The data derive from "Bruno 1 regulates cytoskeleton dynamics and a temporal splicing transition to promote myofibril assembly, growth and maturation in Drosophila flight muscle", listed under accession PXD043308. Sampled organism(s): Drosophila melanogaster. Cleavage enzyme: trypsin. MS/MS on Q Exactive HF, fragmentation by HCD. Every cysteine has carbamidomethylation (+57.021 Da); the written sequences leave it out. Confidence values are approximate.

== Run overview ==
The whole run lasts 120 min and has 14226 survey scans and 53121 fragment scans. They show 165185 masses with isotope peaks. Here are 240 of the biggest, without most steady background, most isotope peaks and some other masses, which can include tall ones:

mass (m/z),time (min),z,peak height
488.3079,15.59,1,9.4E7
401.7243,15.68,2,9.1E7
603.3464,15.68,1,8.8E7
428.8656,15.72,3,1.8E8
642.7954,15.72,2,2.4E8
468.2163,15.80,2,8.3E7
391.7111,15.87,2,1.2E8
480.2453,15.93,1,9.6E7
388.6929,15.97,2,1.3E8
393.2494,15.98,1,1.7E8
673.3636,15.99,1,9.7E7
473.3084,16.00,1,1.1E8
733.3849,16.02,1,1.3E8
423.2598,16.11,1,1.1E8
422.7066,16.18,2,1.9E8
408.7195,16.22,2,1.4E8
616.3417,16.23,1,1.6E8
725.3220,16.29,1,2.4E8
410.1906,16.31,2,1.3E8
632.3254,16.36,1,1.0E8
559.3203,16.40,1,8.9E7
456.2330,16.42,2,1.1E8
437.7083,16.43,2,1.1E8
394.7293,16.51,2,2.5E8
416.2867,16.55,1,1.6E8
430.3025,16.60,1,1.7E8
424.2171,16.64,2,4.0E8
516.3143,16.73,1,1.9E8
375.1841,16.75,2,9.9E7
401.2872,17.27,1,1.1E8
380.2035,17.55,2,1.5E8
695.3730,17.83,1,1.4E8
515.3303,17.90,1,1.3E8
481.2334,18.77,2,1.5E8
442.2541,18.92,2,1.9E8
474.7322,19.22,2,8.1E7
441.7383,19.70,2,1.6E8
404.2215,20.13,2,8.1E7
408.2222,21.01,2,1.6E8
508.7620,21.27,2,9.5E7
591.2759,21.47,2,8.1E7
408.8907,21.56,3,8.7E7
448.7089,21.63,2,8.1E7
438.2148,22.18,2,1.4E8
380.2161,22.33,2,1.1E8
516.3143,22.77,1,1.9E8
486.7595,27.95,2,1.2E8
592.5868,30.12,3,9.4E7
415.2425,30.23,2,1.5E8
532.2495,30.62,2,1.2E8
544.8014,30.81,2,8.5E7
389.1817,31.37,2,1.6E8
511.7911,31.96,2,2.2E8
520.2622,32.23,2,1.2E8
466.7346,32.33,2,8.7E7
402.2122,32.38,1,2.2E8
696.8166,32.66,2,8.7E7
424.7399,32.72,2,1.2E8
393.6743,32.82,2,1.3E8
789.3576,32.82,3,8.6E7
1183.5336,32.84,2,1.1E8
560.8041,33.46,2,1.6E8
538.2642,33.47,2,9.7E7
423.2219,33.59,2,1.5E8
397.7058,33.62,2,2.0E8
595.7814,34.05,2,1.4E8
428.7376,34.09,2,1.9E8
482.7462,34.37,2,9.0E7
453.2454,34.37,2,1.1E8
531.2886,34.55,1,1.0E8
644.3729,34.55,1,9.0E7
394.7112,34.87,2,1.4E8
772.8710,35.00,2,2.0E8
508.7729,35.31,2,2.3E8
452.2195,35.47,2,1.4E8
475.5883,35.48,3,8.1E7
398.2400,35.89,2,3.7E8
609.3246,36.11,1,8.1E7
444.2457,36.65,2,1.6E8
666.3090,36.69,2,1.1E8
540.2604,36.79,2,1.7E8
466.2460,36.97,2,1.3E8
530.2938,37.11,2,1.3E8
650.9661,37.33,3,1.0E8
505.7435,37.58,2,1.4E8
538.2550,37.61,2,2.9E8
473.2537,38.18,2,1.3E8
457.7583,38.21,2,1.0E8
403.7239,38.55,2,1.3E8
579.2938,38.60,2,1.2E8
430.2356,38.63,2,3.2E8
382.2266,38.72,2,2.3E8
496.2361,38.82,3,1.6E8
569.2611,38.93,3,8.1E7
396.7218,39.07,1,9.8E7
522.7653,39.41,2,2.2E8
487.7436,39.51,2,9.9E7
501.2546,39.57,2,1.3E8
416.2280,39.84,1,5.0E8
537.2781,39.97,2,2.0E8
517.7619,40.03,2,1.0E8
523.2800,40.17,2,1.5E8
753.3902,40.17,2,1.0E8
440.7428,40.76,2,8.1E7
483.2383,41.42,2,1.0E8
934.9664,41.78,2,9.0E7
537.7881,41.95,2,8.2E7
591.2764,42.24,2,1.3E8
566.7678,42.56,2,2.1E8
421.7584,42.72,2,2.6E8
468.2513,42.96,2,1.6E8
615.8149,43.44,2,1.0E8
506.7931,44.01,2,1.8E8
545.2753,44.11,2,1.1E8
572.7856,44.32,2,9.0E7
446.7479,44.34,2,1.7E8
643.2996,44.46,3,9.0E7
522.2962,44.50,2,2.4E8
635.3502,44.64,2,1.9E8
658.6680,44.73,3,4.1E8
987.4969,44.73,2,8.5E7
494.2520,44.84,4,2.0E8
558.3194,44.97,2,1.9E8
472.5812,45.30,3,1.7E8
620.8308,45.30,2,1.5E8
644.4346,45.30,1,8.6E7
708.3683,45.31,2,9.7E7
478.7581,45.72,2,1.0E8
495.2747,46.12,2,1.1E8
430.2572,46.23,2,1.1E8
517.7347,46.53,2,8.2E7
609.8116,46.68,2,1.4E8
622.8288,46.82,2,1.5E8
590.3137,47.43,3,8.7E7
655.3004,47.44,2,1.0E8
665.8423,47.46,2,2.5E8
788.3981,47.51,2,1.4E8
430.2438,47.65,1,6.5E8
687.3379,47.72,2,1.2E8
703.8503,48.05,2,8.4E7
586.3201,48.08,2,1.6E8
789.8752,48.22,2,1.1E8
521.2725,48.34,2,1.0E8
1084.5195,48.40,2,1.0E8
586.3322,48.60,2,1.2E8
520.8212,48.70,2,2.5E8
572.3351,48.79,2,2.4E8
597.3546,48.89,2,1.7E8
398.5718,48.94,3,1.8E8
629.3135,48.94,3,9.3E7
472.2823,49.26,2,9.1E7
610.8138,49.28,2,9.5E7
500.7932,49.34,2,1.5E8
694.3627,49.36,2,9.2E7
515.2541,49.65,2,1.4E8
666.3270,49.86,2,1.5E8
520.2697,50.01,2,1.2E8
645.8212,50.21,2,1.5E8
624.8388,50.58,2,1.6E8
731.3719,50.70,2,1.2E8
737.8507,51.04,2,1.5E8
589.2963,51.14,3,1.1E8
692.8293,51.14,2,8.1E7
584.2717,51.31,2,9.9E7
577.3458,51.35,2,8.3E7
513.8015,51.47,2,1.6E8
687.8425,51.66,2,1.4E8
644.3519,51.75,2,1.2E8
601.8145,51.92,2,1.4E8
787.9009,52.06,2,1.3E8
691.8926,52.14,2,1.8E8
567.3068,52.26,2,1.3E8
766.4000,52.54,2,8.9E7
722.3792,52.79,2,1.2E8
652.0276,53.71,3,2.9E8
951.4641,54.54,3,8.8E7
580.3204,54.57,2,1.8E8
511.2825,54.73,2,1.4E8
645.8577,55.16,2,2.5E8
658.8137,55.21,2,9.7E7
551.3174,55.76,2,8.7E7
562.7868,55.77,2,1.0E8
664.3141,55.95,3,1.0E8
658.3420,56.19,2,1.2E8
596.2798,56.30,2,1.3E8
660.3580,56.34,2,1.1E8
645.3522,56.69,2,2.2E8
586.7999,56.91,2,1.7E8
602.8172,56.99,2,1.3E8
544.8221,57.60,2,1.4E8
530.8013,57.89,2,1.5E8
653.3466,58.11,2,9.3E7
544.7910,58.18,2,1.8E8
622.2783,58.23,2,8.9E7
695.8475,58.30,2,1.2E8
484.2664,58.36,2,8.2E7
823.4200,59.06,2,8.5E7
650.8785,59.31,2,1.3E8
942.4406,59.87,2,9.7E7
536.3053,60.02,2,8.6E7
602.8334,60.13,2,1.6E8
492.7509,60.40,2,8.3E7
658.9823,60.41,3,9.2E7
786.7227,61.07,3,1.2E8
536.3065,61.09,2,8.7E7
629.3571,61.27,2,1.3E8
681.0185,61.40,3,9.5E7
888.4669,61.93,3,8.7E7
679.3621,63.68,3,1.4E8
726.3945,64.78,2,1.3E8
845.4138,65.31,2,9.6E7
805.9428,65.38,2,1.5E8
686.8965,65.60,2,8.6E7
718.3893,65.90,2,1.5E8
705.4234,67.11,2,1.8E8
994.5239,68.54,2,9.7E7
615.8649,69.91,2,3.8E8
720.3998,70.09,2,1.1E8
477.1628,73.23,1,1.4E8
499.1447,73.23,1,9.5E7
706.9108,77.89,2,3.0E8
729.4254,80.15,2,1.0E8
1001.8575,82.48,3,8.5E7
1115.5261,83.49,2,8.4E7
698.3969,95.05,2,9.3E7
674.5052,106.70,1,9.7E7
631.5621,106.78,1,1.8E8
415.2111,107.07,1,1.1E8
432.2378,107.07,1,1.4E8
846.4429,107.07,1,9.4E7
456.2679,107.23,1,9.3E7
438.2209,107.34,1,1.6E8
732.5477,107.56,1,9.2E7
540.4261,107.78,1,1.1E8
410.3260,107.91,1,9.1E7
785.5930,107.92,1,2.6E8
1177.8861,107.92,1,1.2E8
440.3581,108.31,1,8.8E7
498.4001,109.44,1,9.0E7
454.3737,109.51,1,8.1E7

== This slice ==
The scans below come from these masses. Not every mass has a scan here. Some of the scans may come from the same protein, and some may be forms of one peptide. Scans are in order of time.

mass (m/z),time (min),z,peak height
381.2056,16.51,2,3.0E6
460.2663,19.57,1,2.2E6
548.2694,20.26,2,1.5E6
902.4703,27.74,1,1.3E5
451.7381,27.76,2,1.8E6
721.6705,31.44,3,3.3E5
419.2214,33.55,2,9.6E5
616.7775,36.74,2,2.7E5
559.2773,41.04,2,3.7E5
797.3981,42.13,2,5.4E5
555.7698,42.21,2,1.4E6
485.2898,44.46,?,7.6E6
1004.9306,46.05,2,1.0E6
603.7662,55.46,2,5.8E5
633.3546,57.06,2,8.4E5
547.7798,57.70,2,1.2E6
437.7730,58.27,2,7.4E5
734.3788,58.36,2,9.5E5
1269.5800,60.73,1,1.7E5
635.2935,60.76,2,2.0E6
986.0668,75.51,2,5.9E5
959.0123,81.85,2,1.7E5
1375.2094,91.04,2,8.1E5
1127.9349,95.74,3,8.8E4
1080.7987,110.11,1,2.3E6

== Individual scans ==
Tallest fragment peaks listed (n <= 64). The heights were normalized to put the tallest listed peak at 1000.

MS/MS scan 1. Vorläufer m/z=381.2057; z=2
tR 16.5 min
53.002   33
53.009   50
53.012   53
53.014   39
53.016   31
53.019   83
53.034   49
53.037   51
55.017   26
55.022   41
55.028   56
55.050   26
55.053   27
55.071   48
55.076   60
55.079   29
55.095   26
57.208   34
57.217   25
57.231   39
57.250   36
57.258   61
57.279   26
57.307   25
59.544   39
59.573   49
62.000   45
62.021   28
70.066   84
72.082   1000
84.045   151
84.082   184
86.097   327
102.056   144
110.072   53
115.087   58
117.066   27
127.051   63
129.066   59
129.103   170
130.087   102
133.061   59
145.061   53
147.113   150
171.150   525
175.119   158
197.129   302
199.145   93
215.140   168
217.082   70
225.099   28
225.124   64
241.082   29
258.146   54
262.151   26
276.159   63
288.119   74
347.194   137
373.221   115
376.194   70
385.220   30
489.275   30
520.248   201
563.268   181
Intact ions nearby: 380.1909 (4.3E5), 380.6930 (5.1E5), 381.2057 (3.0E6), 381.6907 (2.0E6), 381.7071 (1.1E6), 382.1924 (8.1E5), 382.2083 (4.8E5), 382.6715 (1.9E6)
Candidates:
- VVSEAEK	unlikely, 25%
- anything else	likely, 75%
Protein: FI12865p (CG9515-RA, D0Z741), if the peptide is right
Peak labels: 72.082 is imm V; 84.045 is imm E-H2O; 84.082 is imm K-NH3; 102.056 is imm E; 129.103 is y1-H2O; 130.087 is y1-NH3; 147.113 is y1; 171.150 is a2; 199.145 is b2; 258.146 is y2-H2O; 276.159 is y2; 288.119 is int. SEA; 347.194 is y3; 563.268 is y5

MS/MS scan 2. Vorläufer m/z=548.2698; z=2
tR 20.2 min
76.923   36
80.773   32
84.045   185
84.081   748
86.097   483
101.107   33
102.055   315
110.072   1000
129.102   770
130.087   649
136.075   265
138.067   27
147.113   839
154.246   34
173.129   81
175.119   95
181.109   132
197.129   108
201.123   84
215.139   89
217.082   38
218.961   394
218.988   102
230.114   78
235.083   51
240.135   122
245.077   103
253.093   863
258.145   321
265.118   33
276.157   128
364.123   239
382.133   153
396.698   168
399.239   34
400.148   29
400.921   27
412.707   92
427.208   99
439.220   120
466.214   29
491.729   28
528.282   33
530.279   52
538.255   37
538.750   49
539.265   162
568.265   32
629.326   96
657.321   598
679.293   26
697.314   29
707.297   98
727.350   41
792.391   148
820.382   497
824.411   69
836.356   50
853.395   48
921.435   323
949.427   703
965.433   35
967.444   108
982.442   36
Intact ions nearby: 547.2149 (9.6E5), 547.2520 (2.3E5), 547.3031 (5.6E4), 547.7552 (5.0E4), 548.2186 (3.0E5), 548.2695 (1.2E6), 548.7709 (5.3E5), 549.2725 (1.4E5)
Candidates:
- IEREEYEK	confident, 99%
Protein: Cuticular protein 51A (Cpr51A, Q7JZW0)
Peak labels: 84.045 is imm E-H2O; 84.081 is imm K-NH3; 86.097 is imm L/I; 101.107 is imm K; 102.055 is imm E; 129.102 is y1-H2O; 130.087 is y1-NH3; 136.075 is imm Y; 147.113 is y1; 215.139 is a2; 258.145 is y2-H2O; 276.157 is y2; 399.239 is b3; 427.208 is y6^2+; 439.220 is y3; 466.214 is b7-H2O^2+; 491.729 is y7^2+; 528.282 is b4; 539.265 is precursor-H2O^2+; 568.265 is y4; 629.326 is a5; 657.321 is b5; 679.293 is y5-H2O; 697.314 is y5; 792.391 is a6; 820.382 is b6; 853.395 is y6; 921.435 is a7; 949.427 is b7; 965.433 is y7-NH3; 982.442 is y7

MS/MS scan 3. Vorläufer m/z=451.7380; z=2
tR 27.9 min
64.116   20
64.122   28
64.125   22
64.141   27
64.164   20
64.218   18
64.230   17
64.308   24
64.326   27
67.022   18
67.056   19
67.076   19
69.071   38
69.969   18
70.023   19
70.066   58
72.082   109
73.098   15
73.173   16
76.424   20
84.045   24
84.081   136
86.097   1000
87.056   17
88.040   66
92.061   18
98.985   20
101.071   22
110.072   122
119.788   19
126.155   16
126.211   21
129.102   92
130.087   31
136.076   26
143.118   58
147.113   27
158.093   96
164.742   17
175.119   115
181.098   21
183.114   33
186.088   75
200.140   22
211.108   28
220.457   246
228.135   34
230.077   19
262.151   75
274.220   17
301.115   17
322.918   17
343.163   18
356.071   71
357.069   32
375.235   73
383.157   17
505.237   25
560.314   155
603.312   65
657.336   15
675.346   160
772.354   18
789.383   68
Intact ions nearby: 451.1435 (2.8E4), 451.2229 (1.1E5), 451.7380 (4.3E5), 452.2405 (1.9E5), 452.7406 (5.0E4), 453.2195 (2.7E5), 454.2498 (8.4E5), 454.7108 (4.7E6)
Candidates:
- INDGQISR	confident, 99%
Protein: Cuticular protein 51A (Cpr51A, Q7JZW0)
Peak labels: 84.045 is imm Q-NH3; 86.097 is imm L/I; 87.056 is imm N; 88.040 is imm D; 101.071 is imm Q; 158.093 is y1-NH3; 175.119 is y1; 186.088 is int. GQ; 200.140 is a2; 211.108 is b2-NH3; 228.135 is b2; 230.077 is int. ND; 262.151 is y2; 301.115 is int. DGQ; 343.163 is b3; 375.235 is y3; 383.157 is b4-NH3; 560.314 is y5; 657.336 is y6-H2O; 675.346 is y6; 772.354 is y7-NH3; 789.383 is y7

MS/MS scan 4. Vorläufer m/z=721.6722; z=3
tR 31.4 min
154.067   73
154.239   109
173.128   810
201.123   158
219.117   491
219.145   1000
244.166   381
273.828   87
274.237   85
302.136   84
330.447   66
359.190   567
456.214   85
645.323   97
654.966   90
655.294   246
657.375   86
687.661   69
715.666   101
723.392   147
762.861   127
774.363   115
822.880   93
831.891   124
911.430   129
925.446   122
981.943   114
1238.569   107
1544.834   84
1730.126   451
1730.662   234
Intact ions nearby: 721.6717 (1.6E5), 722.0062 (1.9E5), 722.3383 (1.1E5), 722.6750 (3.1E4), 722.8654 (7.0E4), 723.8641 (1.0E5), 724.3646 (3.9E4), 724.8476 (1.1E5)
Candidates:
- SITEAHSQAPETHESAQPDK	probable, 90%
Protein: Protein slender lobes (sle, Q8INM3)
Peak labels: 173.128 is a2; 201.123 is b2; 302.136 is int. TEA; 359.190 is y3; 456.214 is y8^2+; 645.323 is y6; 654.966 is y18^3+; 655.294 is y12^2+; 715.666 is precursor-H2O^3+; 762.861 is y14^2+; 774.363 is y7; 822.880 is y15-NH3^2+; 911.430 is y8; 925.446 is b9; 981.943 is y18^2+; 1238.569 is y11

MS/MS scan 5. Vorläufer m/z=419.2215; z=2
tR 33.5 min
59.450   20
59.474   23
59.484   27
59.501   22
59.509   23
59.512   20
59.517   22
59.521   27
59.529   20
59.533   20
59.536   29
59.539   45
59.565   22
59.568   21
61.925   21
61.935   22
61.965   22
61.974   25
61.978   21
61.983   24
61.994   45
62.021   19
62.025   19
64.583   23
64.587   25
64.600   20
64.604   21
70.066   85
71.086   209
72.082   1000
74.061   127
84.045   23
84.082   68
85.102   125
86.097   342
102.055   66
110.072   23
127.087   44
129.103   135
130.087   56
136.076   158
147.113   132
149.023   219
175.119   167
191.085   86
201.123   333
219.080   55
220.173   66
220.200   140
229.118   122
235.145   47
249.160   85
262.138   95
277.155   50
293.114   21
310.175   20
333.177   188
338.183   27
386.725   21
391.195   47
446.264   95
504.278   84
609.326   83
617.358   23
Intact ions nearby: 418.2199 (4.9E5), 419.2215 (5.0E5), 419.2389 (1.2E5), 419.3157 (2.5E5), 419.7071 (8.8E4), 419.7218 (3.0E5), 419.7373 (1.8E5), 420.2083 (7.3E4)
Candidates:
- VEYIADK	likely, 80%
- anything else	unlikely, 20%
Protein: Cuticular protein 51A (Cpr51A, Q7JZW0), if the peptide is right
Peak labels: 72.082 is imm V; 84.045 is imm E-H2O; 84.082 is imm K-NH3; 86.097 is imm L/I; 102.055 is imm E; 129.103 is y1-H2O; 130.087 is y1-NH3; 136.076 is imm Y; 147.113 is y1; 201.123 is a2; 229.118 is b2; 249.160 is int. YI-CO; 262.138 is y2; 277.155 is int. YI; 293.114 is int. EY; 333.177 is y3; 446.264 is y4; 609.326 is y5

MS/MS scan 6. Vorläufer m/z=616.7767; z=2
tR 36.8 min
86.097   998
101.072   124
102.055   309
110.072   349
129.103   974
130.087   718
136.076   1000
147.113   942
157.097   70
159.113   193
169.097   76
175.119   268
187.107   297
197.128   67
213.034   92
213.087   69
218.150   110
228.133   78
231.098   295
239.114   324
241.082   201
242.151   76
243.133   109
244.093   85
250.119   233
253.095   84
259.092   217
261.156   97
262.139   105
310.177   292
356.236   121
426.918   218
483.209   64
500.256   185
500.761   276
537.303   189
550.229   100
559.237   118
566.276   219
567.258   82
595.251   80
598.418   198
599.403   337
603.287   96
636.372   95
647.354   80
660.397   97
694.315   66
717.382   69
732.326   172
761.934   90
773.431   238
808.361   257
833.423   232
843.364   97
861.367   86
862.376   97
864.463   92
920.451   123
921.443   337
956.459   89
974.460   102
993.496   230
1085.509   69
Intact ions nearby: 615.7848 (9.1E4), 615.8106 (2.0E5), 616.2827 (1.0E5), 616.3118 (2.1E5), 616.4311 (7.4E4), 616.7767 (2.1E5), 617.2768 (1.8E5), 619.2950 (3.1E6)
Candidates:
- EELEEGHFDK	confident, 99%
Protein: CD2 antigen cytoplasmic tail-binding protein 2 homolog (holn1, Q9VKV5)
Peak labels: 86.097 is imm L/I; 102.055 is a1; 110.072 is imm H; 129.103 is y1-H2O; 130.087 is y1-NH3; 147.113 is y1; 231.098 is a2; 241.082 is b2-H2O; 259.092 is b2; 262.139 is y2; 483.209 is b4-H2O; 603.287 is y5; 732.326 is y6; 843.364 is y7-H2O; 861.367 is y7; 956.459 is y8-H2O; 974.460 is y8; 1085.509 is y9-H2O

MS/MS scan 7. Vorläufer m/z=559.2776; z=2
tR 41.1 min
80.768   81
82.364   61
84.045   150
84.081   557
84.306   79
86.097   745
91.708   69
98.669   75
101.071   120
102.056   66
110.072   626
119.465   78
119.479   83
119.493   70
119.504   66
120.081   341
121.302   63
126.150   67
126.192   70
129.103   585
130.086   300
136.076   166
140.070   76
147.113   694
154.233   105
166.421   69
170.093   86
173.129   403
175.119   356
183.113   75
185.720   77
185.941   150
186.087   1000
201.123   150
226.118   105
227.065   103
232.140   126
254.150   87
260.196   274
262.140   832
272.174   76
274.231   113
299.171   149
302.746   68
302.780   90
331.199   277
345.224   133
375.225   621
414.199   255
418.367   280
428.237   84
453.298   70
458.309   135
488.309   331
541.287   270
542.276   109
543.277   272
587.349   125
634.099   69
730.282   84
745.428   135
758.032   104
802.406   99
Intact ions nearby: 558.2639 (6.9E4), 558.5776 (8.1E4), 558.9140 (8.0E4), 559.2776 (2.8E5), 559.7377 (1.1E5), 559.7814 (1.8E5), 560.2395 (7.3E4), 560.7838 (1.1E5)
Candidates:
- EDQGTEILGR	probable, 95%
Protein: FACT complex subunit spt16 (dre4, Q8IRG6)
Peak labels: 84.045 is imm E-H2O; 86.097 is imm L/I; 101.071 is imm Q; 102.056 is a1; 175.119 is y1; 227.065 is b2-H2O; 232.140 is y2; 345.224 is y3; 428.237 is y8-H2O^2+; 458.309 is y4; 587.349 is y5

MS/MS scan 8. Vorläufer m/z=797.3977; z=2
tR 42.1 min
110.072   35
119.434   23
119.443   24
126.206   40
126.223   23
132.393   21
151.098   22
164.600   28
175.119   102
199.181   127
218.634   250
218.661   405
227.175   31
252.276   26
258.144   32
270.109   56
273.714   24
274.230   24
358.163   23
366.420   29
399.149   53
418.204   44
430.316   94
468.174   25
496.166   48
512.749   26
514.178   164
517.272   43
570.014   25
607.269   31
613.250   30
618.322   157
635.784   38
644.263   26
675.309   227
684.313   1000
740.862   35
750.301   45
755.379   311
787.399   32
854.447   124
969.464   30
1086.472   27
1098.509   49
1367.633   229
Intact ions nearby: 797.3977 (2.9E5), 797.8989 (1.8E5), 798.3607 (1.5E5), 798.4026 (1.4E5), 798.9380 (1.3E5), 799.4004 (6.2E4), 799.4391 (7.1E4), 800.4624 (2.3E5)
Candidates:
- ILPGDEDVHTVNER	confident, 99%
Protein: FI12865p (CG9515-RA, D0Z741)
Peak labels: 110.072 is imm H; 175.119 is y1; 199.181 is a2; 227.175 is b2; 270.109 is int. PGD; 399.149 is int. PGDE; 418.204 is y3; 514.178 is int. PGDED; 517.272 is y4; 607.269 is y10^2+; 613.250 is int. PGDEDV; 618.322 is y5; 635.784 is y11^2+; 675.309 is y12-H2O^2+; 684.313 is y12^2+; 740.862 is y13^2+; 755.379 is y6; 854.447 is y7; 969.464 is y8; 1098.509 is y9; 1367.633 is y12

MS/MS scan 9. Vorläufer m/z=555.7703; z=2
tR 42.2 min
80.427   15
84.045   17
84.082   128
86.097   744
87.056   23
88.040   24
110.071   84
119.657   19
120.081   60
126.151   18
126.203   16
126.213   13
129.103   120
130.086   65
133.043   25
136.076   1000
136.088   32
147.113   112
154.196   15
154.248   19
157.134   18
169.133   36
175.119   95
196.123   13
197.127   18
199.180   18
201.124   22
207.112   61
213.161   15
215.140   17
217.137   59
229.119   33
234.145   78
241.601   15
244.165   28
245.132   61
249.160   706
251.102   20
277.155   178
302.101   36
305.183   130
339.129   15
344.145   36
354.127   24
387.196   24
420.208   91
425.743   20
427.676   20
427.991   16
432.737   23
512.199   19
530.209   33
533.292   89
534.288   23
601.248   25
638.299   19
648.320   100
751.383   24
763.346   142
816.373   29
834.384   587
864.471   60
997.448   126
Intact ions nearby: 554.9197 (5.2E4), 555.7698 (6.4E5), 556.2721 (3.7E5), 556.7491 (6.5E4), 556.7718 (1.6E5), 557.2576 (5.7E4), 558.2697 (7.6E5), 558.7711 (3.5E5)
Candidates:
- LYADDLDASK	confident, 99%
Protein: FI12865p (CG9515-RA, D0Z741)
Peak labels: 84.082 is imm K-NH3; 86.097 is imm L/I; 88.040 is imm D; 129.103 is y1-H2O; 130.086 is y1-NH3; 136.076 is imm Y; 147.113 is y1; 201.124 is int. DL-CO; 229.119 is int. DL; 234.145 is y2; 249.160 is a2; 277.155 is b2; 302.101 is int. ADD; 305.183 is y3; 344.145 is int. DDL; 420.208 is y4; 533.292 is y5; 648.320 is y6; 763.346 is y7; 816.373 is y8-H2O; 834.384 is y8; 997.448 is y9

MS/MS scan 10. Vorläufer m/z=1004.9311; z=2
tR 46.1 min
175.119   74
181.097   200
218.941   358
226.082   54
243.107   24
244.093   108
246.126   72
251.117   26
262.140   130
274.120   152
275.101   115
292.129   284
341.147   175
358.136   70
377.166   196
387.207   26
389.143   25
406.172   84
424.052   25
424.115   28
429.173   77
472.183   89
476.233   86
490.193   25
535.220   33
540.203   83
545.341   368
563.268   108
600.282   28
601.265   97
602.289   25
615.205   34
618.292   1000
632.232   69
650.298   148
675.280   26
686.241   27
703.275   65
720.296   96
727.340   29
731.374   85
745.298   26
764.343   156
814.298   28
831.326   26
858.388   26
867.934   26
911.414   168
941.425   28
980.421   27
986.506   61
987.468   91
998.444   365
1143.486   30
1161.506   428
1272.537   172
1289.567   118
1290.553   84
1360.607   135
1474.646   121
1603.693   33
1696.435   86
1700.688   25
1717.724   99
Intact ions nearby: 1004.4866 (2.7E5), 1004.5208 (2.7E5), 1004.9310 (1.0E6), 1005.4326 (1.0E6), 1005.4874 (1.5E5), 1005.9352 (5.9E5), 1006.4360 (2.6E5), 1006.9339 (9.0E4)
Candidates:
- YQNENAQYSFNSSVDDK	confident, 99%
Protein: Cuticular protein 51A (Cpr51A, Q7JZW0)
Peak labels: 226.082 is int. NE-H2O; 243.107 is int. QN; 244.093 is int. NE; 262.140 is y2; 274.120 is b2-H2O; 275.101 is b2-NH3; 292.129 is b2; 358.136 is int. NEN; 377.166 is y3; 389.143 is b3-NH3; 406.172 is b3; 429.173 is int. NENA; 476.233 is y4; 535.220 is b4; 563.268 is y5; 632.232 is b5-NH3; 650.298 is y6; 703.275 is b6-NH3; 720.296 is b6; 764.343 is y7; 831.326 is b7-NH3; 911.414 is y8; 998.444 is y9; 1161.506 is y10; 1272.537 is y11-NH3; 1289.567 is y11; 1360.607 is y12; 1474.646 is y13; 1603.693 is y14; 1717.724 is y15

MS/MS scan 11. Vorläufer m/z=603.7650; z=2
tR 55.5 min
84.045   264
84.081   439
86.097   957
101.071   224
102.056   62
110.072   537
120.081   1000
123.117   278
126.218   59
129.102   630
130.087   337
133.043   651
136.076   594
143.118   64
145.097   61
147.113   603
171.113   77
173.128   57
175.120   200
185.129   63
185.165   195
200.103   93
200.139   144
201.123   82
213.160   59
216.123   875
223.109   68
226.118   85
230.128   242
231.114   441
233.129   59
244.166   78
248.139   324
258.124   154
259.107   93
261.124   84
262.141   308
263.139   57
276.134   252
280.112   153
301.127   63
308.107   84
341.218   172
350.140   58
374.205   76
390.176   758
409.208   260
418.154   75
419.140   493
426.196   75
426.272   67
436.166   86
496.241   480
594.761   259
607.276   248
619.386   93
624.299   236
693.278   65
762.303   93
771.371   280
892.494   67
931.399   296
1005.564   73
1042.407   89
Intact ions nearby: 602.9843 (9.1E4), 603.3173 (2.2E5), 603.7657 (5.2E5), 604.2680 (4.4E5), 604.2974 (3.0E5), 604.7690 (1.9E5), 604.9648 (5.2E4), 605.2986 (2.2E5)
Candidates:
- QFCFQSFDK	confident, 99%
Protein: FI12865p (CG9515-RA, D0Z741)
Peak labels: 84.045 is imm Q-NH3; 84.081 is imm K-NH3; 101.071 is a1; 120.081 is imm F; 129.102 is y1-H2O; 130.087 is y1-NH3; 133.043 is imm C(cam); 147.113 is y1; 248.139 is a2; 258.124 is b2-H2O; 259.107 is b2-NH3; 262.141 is y2; 276.134 is b2; 409.208 is y3; 418.154 is b3-H2O; 419.140 is b3-NH3; 436.166 is b3; 496.241 is y4; 594.761 is precursor-H2O^2+; 607.276 is y5-NH3; 624.299 is y5; 693.278 is b5-H2O; 771.371 is y6; 931.399 is y7; 1042.407 is b8-H2O

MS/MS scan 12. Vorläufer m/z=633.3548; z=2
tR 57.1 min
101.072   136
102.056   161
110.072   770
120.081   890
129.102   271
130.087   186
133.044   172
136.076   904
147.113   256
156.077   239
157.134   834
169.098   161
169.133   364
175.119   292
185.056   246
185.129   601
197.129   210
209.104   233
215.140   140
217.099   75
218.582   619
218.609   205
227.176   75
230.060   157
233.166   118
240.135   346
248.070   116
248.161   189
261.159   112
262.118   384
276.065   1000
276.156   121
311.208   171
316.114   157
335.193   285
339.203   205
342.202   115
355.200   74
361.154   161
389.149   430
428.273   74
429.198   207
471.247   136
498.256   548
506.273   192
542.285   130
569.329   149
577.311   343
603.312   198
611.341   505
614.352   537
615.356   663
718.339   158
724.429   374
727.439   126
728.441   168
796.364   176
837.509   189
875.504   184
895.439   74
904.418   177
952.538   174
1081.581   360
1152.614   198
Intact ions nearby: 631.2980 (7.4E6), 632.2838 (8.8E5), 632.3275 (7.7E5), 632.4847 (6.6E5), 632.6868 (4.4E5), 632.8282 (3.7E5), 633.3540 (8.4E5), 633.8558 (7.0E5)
Candidates:
- LAEDLIIYSTK	confident, 99%
Protein: FI12865p (CG9515-RA, D0Z741)
Peak labels: 102.056 is imm E; 129.102 is y1-H2O; 130.087 is y1-NH3; 136.076 is imm Y; 147.113 is y1; 157.134 is a2; 185.129 is b2; 248.161 is y2; 316.114 is int. AED; 335.193 is y3; 342.202 is int. DLI; 429.198 is b4; 471.247 is int. EDLI; 498.256 is y4; 542.285 is b5; 611.341 is y5; 724.429 is y6; 837.509 is y7; 952.538 is y8; 1081.581 is y9; 1152.614 is y10

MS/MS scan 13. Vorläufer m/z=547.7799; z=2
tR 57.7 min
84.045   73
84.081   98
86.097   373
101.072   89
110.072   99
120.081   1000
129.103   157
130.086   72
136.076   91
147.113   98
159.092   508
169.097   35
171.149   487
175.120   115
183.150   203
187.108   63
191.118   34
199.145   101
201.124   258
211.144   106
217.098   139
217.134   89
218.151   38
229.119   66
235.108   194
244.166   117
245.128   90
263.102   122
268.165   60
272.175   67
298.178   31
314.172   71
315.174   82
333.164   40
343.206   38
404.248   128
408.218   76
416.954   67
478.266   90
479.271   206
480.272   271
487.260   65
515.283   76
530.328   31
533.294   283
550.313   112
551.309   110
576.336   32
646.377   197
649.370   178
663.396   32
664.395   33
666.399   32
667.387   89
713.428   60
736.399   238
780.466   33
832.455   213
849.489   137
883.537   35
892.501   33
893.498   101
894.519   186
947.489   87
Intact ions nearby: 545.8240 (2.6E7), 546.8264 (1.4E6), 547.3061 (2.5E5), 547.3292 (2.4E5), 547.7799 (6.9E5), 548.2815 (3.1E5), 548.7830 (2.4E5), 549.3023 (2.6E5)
Candidates:
- FDWIEGTVK	confident, 99%
Protein: FI12865p (CG9515-RA, D0Z741)
Peak labels: 84.045 is imm E-H2O; 84.081 is imm K-NH3; 86.097 is imm L/I; 120.081 is imm F; 129.103 is y1-H2O; 130.086 is y1-NH3; 147.113 is y1; 159.092 is imm W; 201.124 is int. TV; 235.108 is a2; 263.102 is b2; 315.174 is y6-NH3^2+; 404.248 is y4; 408.218 is y7-NH3^2+; 515.283 is y5-H2O; 533.294 is y5; 646.377 is y6; 832.455 is y7; 947.489 is y8

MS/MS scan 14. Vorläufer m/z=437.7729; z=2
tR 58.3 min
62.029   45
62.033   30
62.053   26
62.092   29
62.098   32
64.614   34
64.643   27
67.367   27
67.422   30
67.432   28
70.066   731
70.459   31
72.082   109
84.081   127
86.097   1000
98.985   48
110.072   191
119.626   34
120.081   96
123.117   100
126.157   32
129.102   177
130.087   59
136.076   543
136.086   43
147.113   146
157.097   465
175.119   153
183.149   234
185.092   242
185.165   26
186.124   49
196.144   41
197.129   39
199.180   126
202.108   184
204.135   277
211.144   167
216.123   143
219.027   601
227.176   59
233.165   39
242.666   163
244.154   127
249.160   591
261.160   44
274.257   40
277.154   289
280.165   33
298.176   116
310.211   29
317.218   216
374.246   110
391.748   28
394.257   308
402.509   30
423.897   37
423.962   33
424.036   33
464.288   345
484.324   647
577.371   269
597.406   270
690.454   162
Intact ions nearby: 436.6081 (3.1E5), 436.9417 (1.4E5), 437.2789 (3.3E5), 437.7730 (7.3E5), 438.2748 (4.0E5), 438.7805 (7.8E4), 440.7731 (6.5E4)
Candidates:
- SPLIFLGK	confident, 99%
Protein: Frizzled-2 (fz2, Q9VVX3)
Peak labels: 70.066 is imm P; 84.081 is imm K-NH3; 86.097 is imm L/I; 120.081 is imm F; 129.102 is y1-H2O; 130.087 is y1-NH3; 147.113 is y1; 157.097 is a2; 183.149 is int. PL-CO; 185.092 is b2; 186.124 is y2-H2O; 199.180 is int. LI-CO; 204.135 is y2; 211.144 is int. PL; 227.176 is int. LI; 233.165 is int. IF-CO; 261.160 is int. IF; 280.165 is b3-H2O; 298.176 is b3; 317.218 is y3; 374.246 is int. LIF; 394.257 is y7^2+; 464.288 is y4; 577.371 is y5; 690.454 is y6

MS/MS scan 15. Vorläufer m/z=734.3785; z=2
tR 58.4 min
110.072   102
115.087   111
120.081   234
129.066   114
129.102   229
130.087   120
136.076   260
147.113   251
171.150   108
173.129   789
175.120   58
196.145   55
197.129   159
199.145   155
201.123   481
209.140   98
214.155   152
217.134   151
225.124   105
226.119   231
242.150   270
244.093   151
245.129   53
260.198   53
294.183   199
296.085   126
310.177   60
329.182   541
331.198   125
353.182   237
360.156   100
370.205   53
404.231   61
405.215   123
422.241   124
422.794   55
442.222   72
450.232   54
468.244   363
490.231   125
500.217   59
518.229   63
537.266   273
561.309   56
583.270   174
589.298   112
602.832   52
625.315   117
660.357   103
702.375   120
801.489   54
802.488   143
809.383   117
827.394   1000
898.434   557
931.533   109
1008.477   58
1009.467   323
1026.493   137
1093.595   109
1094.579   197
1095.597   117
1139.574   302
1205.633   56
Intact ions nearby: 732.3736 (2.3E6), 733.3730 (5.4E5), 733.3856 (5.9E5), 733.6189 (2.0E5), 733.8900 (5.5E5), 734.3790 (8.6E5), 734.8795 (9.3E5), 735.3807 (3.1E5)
Candidates:
- SLQLQAPFDGTYK	confident, 99%
Protein: V-type proton ATPase subunit S1 (VhaAC45, Q7JR49)
Peak labels: 120.081 is imm F; 129.102 is y1-H2O; 130.087 is y1-NH3; 136.076 is imm Y; 147.113 is y1; 173.129 is a2; 201.123 is b2; 214.155 is int. LQ-CO; 217.134 is int. PF-CO; 242.150 is int. LQ; 245.129 is int. PF; 310.177 is y2; 329.182 is b3; 360.156 is int. PFD; 450.232 is y4-H2O; 468.244 is y4; 583.270 is y5; 625.315 is y11-H2O^2+; 809.383 is y7-H2O; 827.394 is y7; 898.434 is y8; 1008.477 is y9-H2O; 1009.467 is y9-NH3; 1026.493 is y9; 1139.574 is y10

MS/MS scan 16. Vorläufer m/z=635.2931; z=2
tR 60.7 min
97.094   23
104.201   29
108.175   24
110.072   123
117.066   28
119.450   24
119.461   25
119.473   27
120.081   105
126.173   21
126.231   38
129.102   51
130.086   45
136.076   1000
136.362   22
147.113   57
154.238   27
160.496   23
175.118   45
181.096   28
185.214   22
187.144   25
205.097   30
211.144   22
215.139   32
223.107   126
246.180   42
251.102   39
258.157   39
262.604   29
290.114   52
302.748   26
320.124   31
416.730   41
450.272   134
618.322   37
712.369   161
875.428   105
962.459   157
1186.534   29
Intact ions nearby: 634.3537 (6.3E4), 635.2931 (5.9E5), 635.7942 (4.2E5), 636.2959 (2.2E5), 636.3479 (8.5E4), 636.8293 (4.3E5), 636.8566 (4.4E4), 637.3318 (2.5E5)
Candidates:
- GSYSYFDGFVK	confident, 99%
Protein: Cuticular protein 51A (Cpr51A, Q7JZW0)
Peak labels: 117.066 is a2; 120.081 is imm F; 129.102 is y1-H2O; 130.086 is y1-NH3; 136.076 is imm Y; 147.113 is y1; 205.097 is int. GF; 223.107 is int. SY-CO; 246.180 is y2; 251.102 is int. SY; 290.114 is b3-H2O; 320.124 is int. FDG; 450.272 is y4; 712.369 is y6; 875.428 is y7; 962.459 is y8

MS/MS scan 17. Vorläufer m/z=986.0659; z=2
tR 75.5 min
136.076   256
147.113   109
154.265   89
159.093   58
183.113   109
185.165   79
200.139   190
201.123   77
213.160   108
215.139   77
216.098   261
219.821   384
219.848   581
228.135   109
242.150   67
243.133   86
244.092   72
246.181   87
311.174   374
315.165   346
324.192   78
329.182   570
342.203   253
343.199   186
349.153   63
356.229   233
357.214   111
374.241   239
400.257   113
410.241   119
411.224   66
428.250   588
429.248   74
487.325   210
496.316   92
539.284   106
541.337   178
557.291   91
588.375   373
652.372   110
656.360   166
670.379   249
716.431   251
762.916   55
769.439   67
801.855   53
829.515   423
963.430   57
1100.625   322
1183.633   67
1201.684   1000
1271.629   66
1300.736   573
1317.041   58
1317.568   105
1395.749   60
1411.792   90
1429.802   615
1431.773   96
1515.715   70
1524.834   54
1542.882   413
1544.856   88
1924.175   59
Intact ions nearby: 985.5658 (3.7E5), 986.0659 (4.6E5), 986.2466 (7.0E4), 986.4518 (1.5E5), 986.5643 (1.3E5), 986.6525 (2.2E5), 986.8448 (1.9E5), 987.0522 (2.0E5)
Candidates:
- LSQVLEVTDGVLQTIQVK via the M+1 peak	confident, 99%
Protein: FI12865p (CG9515-RA, D0Z741)
Peak labels: 147.113 is y1; 183.113 is b2-H2O; 185.165 is int. VL-CO; 200.139 is int. QV-CO; 201.123 is b2; 213.160 is int. VL; 215.139 is int. TI; 216.098 is int. SQ; 228.135 is int. QV; 242.150 is int. LQ; 243.133 is int. LE; 246.181 is y2; 311.174 is b3-H2O; 315.165 is int. SQV; 324.192 is int. VLE-H2O; 329.182 is b3; 342.203 is int. VLE; 343.199 is int. LQT; 356.229 is y3-H2O; 357.214 is y3-NH3; 374.241 is y3; 400.257 is a4; 410.241 is b4-H2O; 411.224 is b4-NH3; 428.250 is b4; 487.325 is y4; 541.337 is b5; 588.375 is y5; 652.372 is b6-H2O; 670.379 is b6; 716.431 is y6; 769.439 is b7; 829.515 is y7; 1100.625 is y10; 1201.684 is y11; 1300.736 is y12; 1411.792 is y13-H2O; 1429.802 is y13; 1542.882 is y14

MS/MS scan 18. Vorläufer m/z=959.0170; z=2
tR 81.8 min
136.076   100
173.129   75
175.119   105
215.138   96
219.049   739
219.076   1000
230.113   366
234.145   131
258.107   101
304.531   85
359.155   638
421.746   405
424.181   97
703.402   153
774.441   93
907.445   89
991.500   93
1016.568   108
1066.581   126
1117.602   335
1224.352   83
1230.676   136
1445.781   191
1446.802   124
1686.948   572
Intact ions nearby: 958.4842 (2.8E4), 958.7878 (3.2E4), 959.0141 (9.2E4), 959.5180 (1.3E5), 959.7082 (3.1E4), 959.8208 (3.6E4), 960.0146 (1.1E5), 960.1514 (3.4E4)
Candidates:
- TQEISQLTELANEILSK	confident, 99%
Protein: CD2 antigen cytoplasmic tail-binding protein 2 homolog (holn1, Q9VKV5)
Peak labels: 230.113 is b2; 234.145 is y2; 359.155 is b3; 703.402 is y6; 774.441 is y7; 1016.568 is y9; 1117.602 is y10; 1230.676 is y11; 1445.781 is y13

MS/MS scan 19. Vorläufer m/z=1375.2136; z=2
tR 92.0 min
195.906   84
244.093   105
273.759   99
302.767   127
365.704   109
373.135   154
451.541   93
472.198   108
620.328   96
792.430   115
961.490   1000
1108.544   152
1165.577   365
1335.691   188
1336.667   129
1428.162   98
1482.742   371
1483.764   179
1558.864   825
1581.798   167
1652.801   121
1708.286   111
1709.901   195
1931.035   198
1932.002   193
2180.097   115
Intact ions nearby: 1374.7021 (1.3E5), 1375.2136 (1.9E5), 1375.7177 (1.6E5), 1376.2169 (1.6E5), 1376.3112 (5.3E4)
Candidates:
- NEEVVTFGSLDPSVQELLTAAFQVR	probable, 90%
- ILDSPLEGDVGAVFGLGFPPFSGGPFR via the M+1 peak	unlikely, 5%
Another sequence also explains some of the peaks.
Protein: Cytidine deaminase (Dmel\CG8353, Q9VLR2)
Peak labels under the best match: 244.093 is b2; 373.135 is b3; 472.198 is b4; 792.430 is y7; 1558.864 is y14; 1931.035 is y18

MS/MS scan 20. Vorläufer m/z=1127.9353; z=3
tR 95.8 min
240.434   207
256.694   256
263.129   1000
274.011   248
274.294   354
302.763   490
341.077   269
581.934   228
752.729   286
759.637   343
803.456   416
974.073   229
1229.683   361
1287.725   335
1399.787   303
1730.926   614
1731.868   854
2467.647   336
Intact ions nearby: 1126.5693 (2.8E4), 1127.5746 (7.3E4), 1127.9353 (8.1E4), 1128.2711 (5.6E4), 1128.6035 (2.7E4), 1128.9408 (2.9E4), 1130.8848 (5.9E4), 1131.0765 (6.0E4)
Candidates: unknown

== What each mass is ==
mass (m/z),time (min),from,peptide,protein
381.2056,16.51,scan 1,VVSEAEK (only a guess),"FI12865p (D0Z741), if the peptide is right"
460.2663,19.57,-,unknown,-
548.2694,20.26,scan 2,IEREEYEK,Cpr51A
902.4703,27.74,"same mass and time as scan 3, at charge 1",INDGQISR,Cpr51A
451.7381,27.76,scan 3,INDGQISR,Cpr51A
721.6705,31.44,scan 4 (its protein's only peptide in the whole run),SITEAHSQAPETHESAQPDK,sle (rests on one peptide)
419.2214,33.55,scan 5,VEYIADK (uncertain),"Cpr51A, if the peptide is right"
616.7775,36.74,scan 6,EELEEGHFDK,holn1
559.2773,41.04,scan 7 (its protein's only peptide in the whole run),EDQGTEILGR,dre4 (rests on one peptide)
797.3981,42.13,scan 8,ILPGDEDVHTVNER,FI12865p (D0Z741)
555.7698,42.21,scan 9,LYADDLDASK,FI12865p (D0Z741)
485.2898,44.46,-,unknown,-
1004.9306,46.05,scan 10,YQNENAQYSFNSSVDDK,Cpr51A
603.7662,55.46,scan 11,QFCFQSFDK,FI12865p (D0Z741)
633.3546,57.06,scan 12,LAEDLIIYSTK,FI12865p (D0Z741)
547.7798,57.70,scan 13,FDWIEGTVK,FI12865p (D0Z741)
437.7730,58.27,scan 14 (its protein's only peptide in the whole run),SPLIFLGK,fz2 (rests on one peptide)
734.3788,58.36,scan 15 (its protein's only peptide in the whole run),SLQLQAPFDGTYK,VhaAC45 (rests on one peptide)
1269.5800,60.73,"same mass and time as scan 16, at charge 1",GSYSYFDGFVK,Cpr51A
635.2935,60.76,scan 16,GSYSYFDGFVK,Cpr51A
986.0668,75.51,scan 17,LSQVLEVTDGVLQTIQVK via the M+1 peak,FI12865p (D0Z741)
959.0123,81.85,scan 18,TQEISQLTELANEILSK,holn1
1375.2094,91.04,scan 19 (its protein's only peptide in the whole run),NEEVVTFGSLDPSVQELLTAAFQVR,Cytidine deaminase (Q9VLR2) (rests on one peptide)
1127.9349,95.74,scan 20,unknown,-
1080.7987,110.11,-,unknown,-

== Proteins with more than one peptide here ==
- Scans 2, 3, 10 and 16: 4 peptides of Cuticular protein 51A (Cpr51A, Q7JZW0). These scans cover residues 29-61 and 72-82 of its 144 residues. Scan 5 may belong here too.
- Scans 6 and 18: 2 peptides of CD2 antigen cytoplasmic tail-binding protein 2 homolog (holn1, Q9VKV5). These scans cover residues 66-75 and 180-196 of its 319 residues.
- Scans 8, 9, 11, 12, 13 and 17: 6 peptides of FI12865p (CG9515-RA, D0Z741). These scans cover residues 49-58, 87-109, 271-281 and 345-371 of its 481 residues. Scan 1 may belong here too.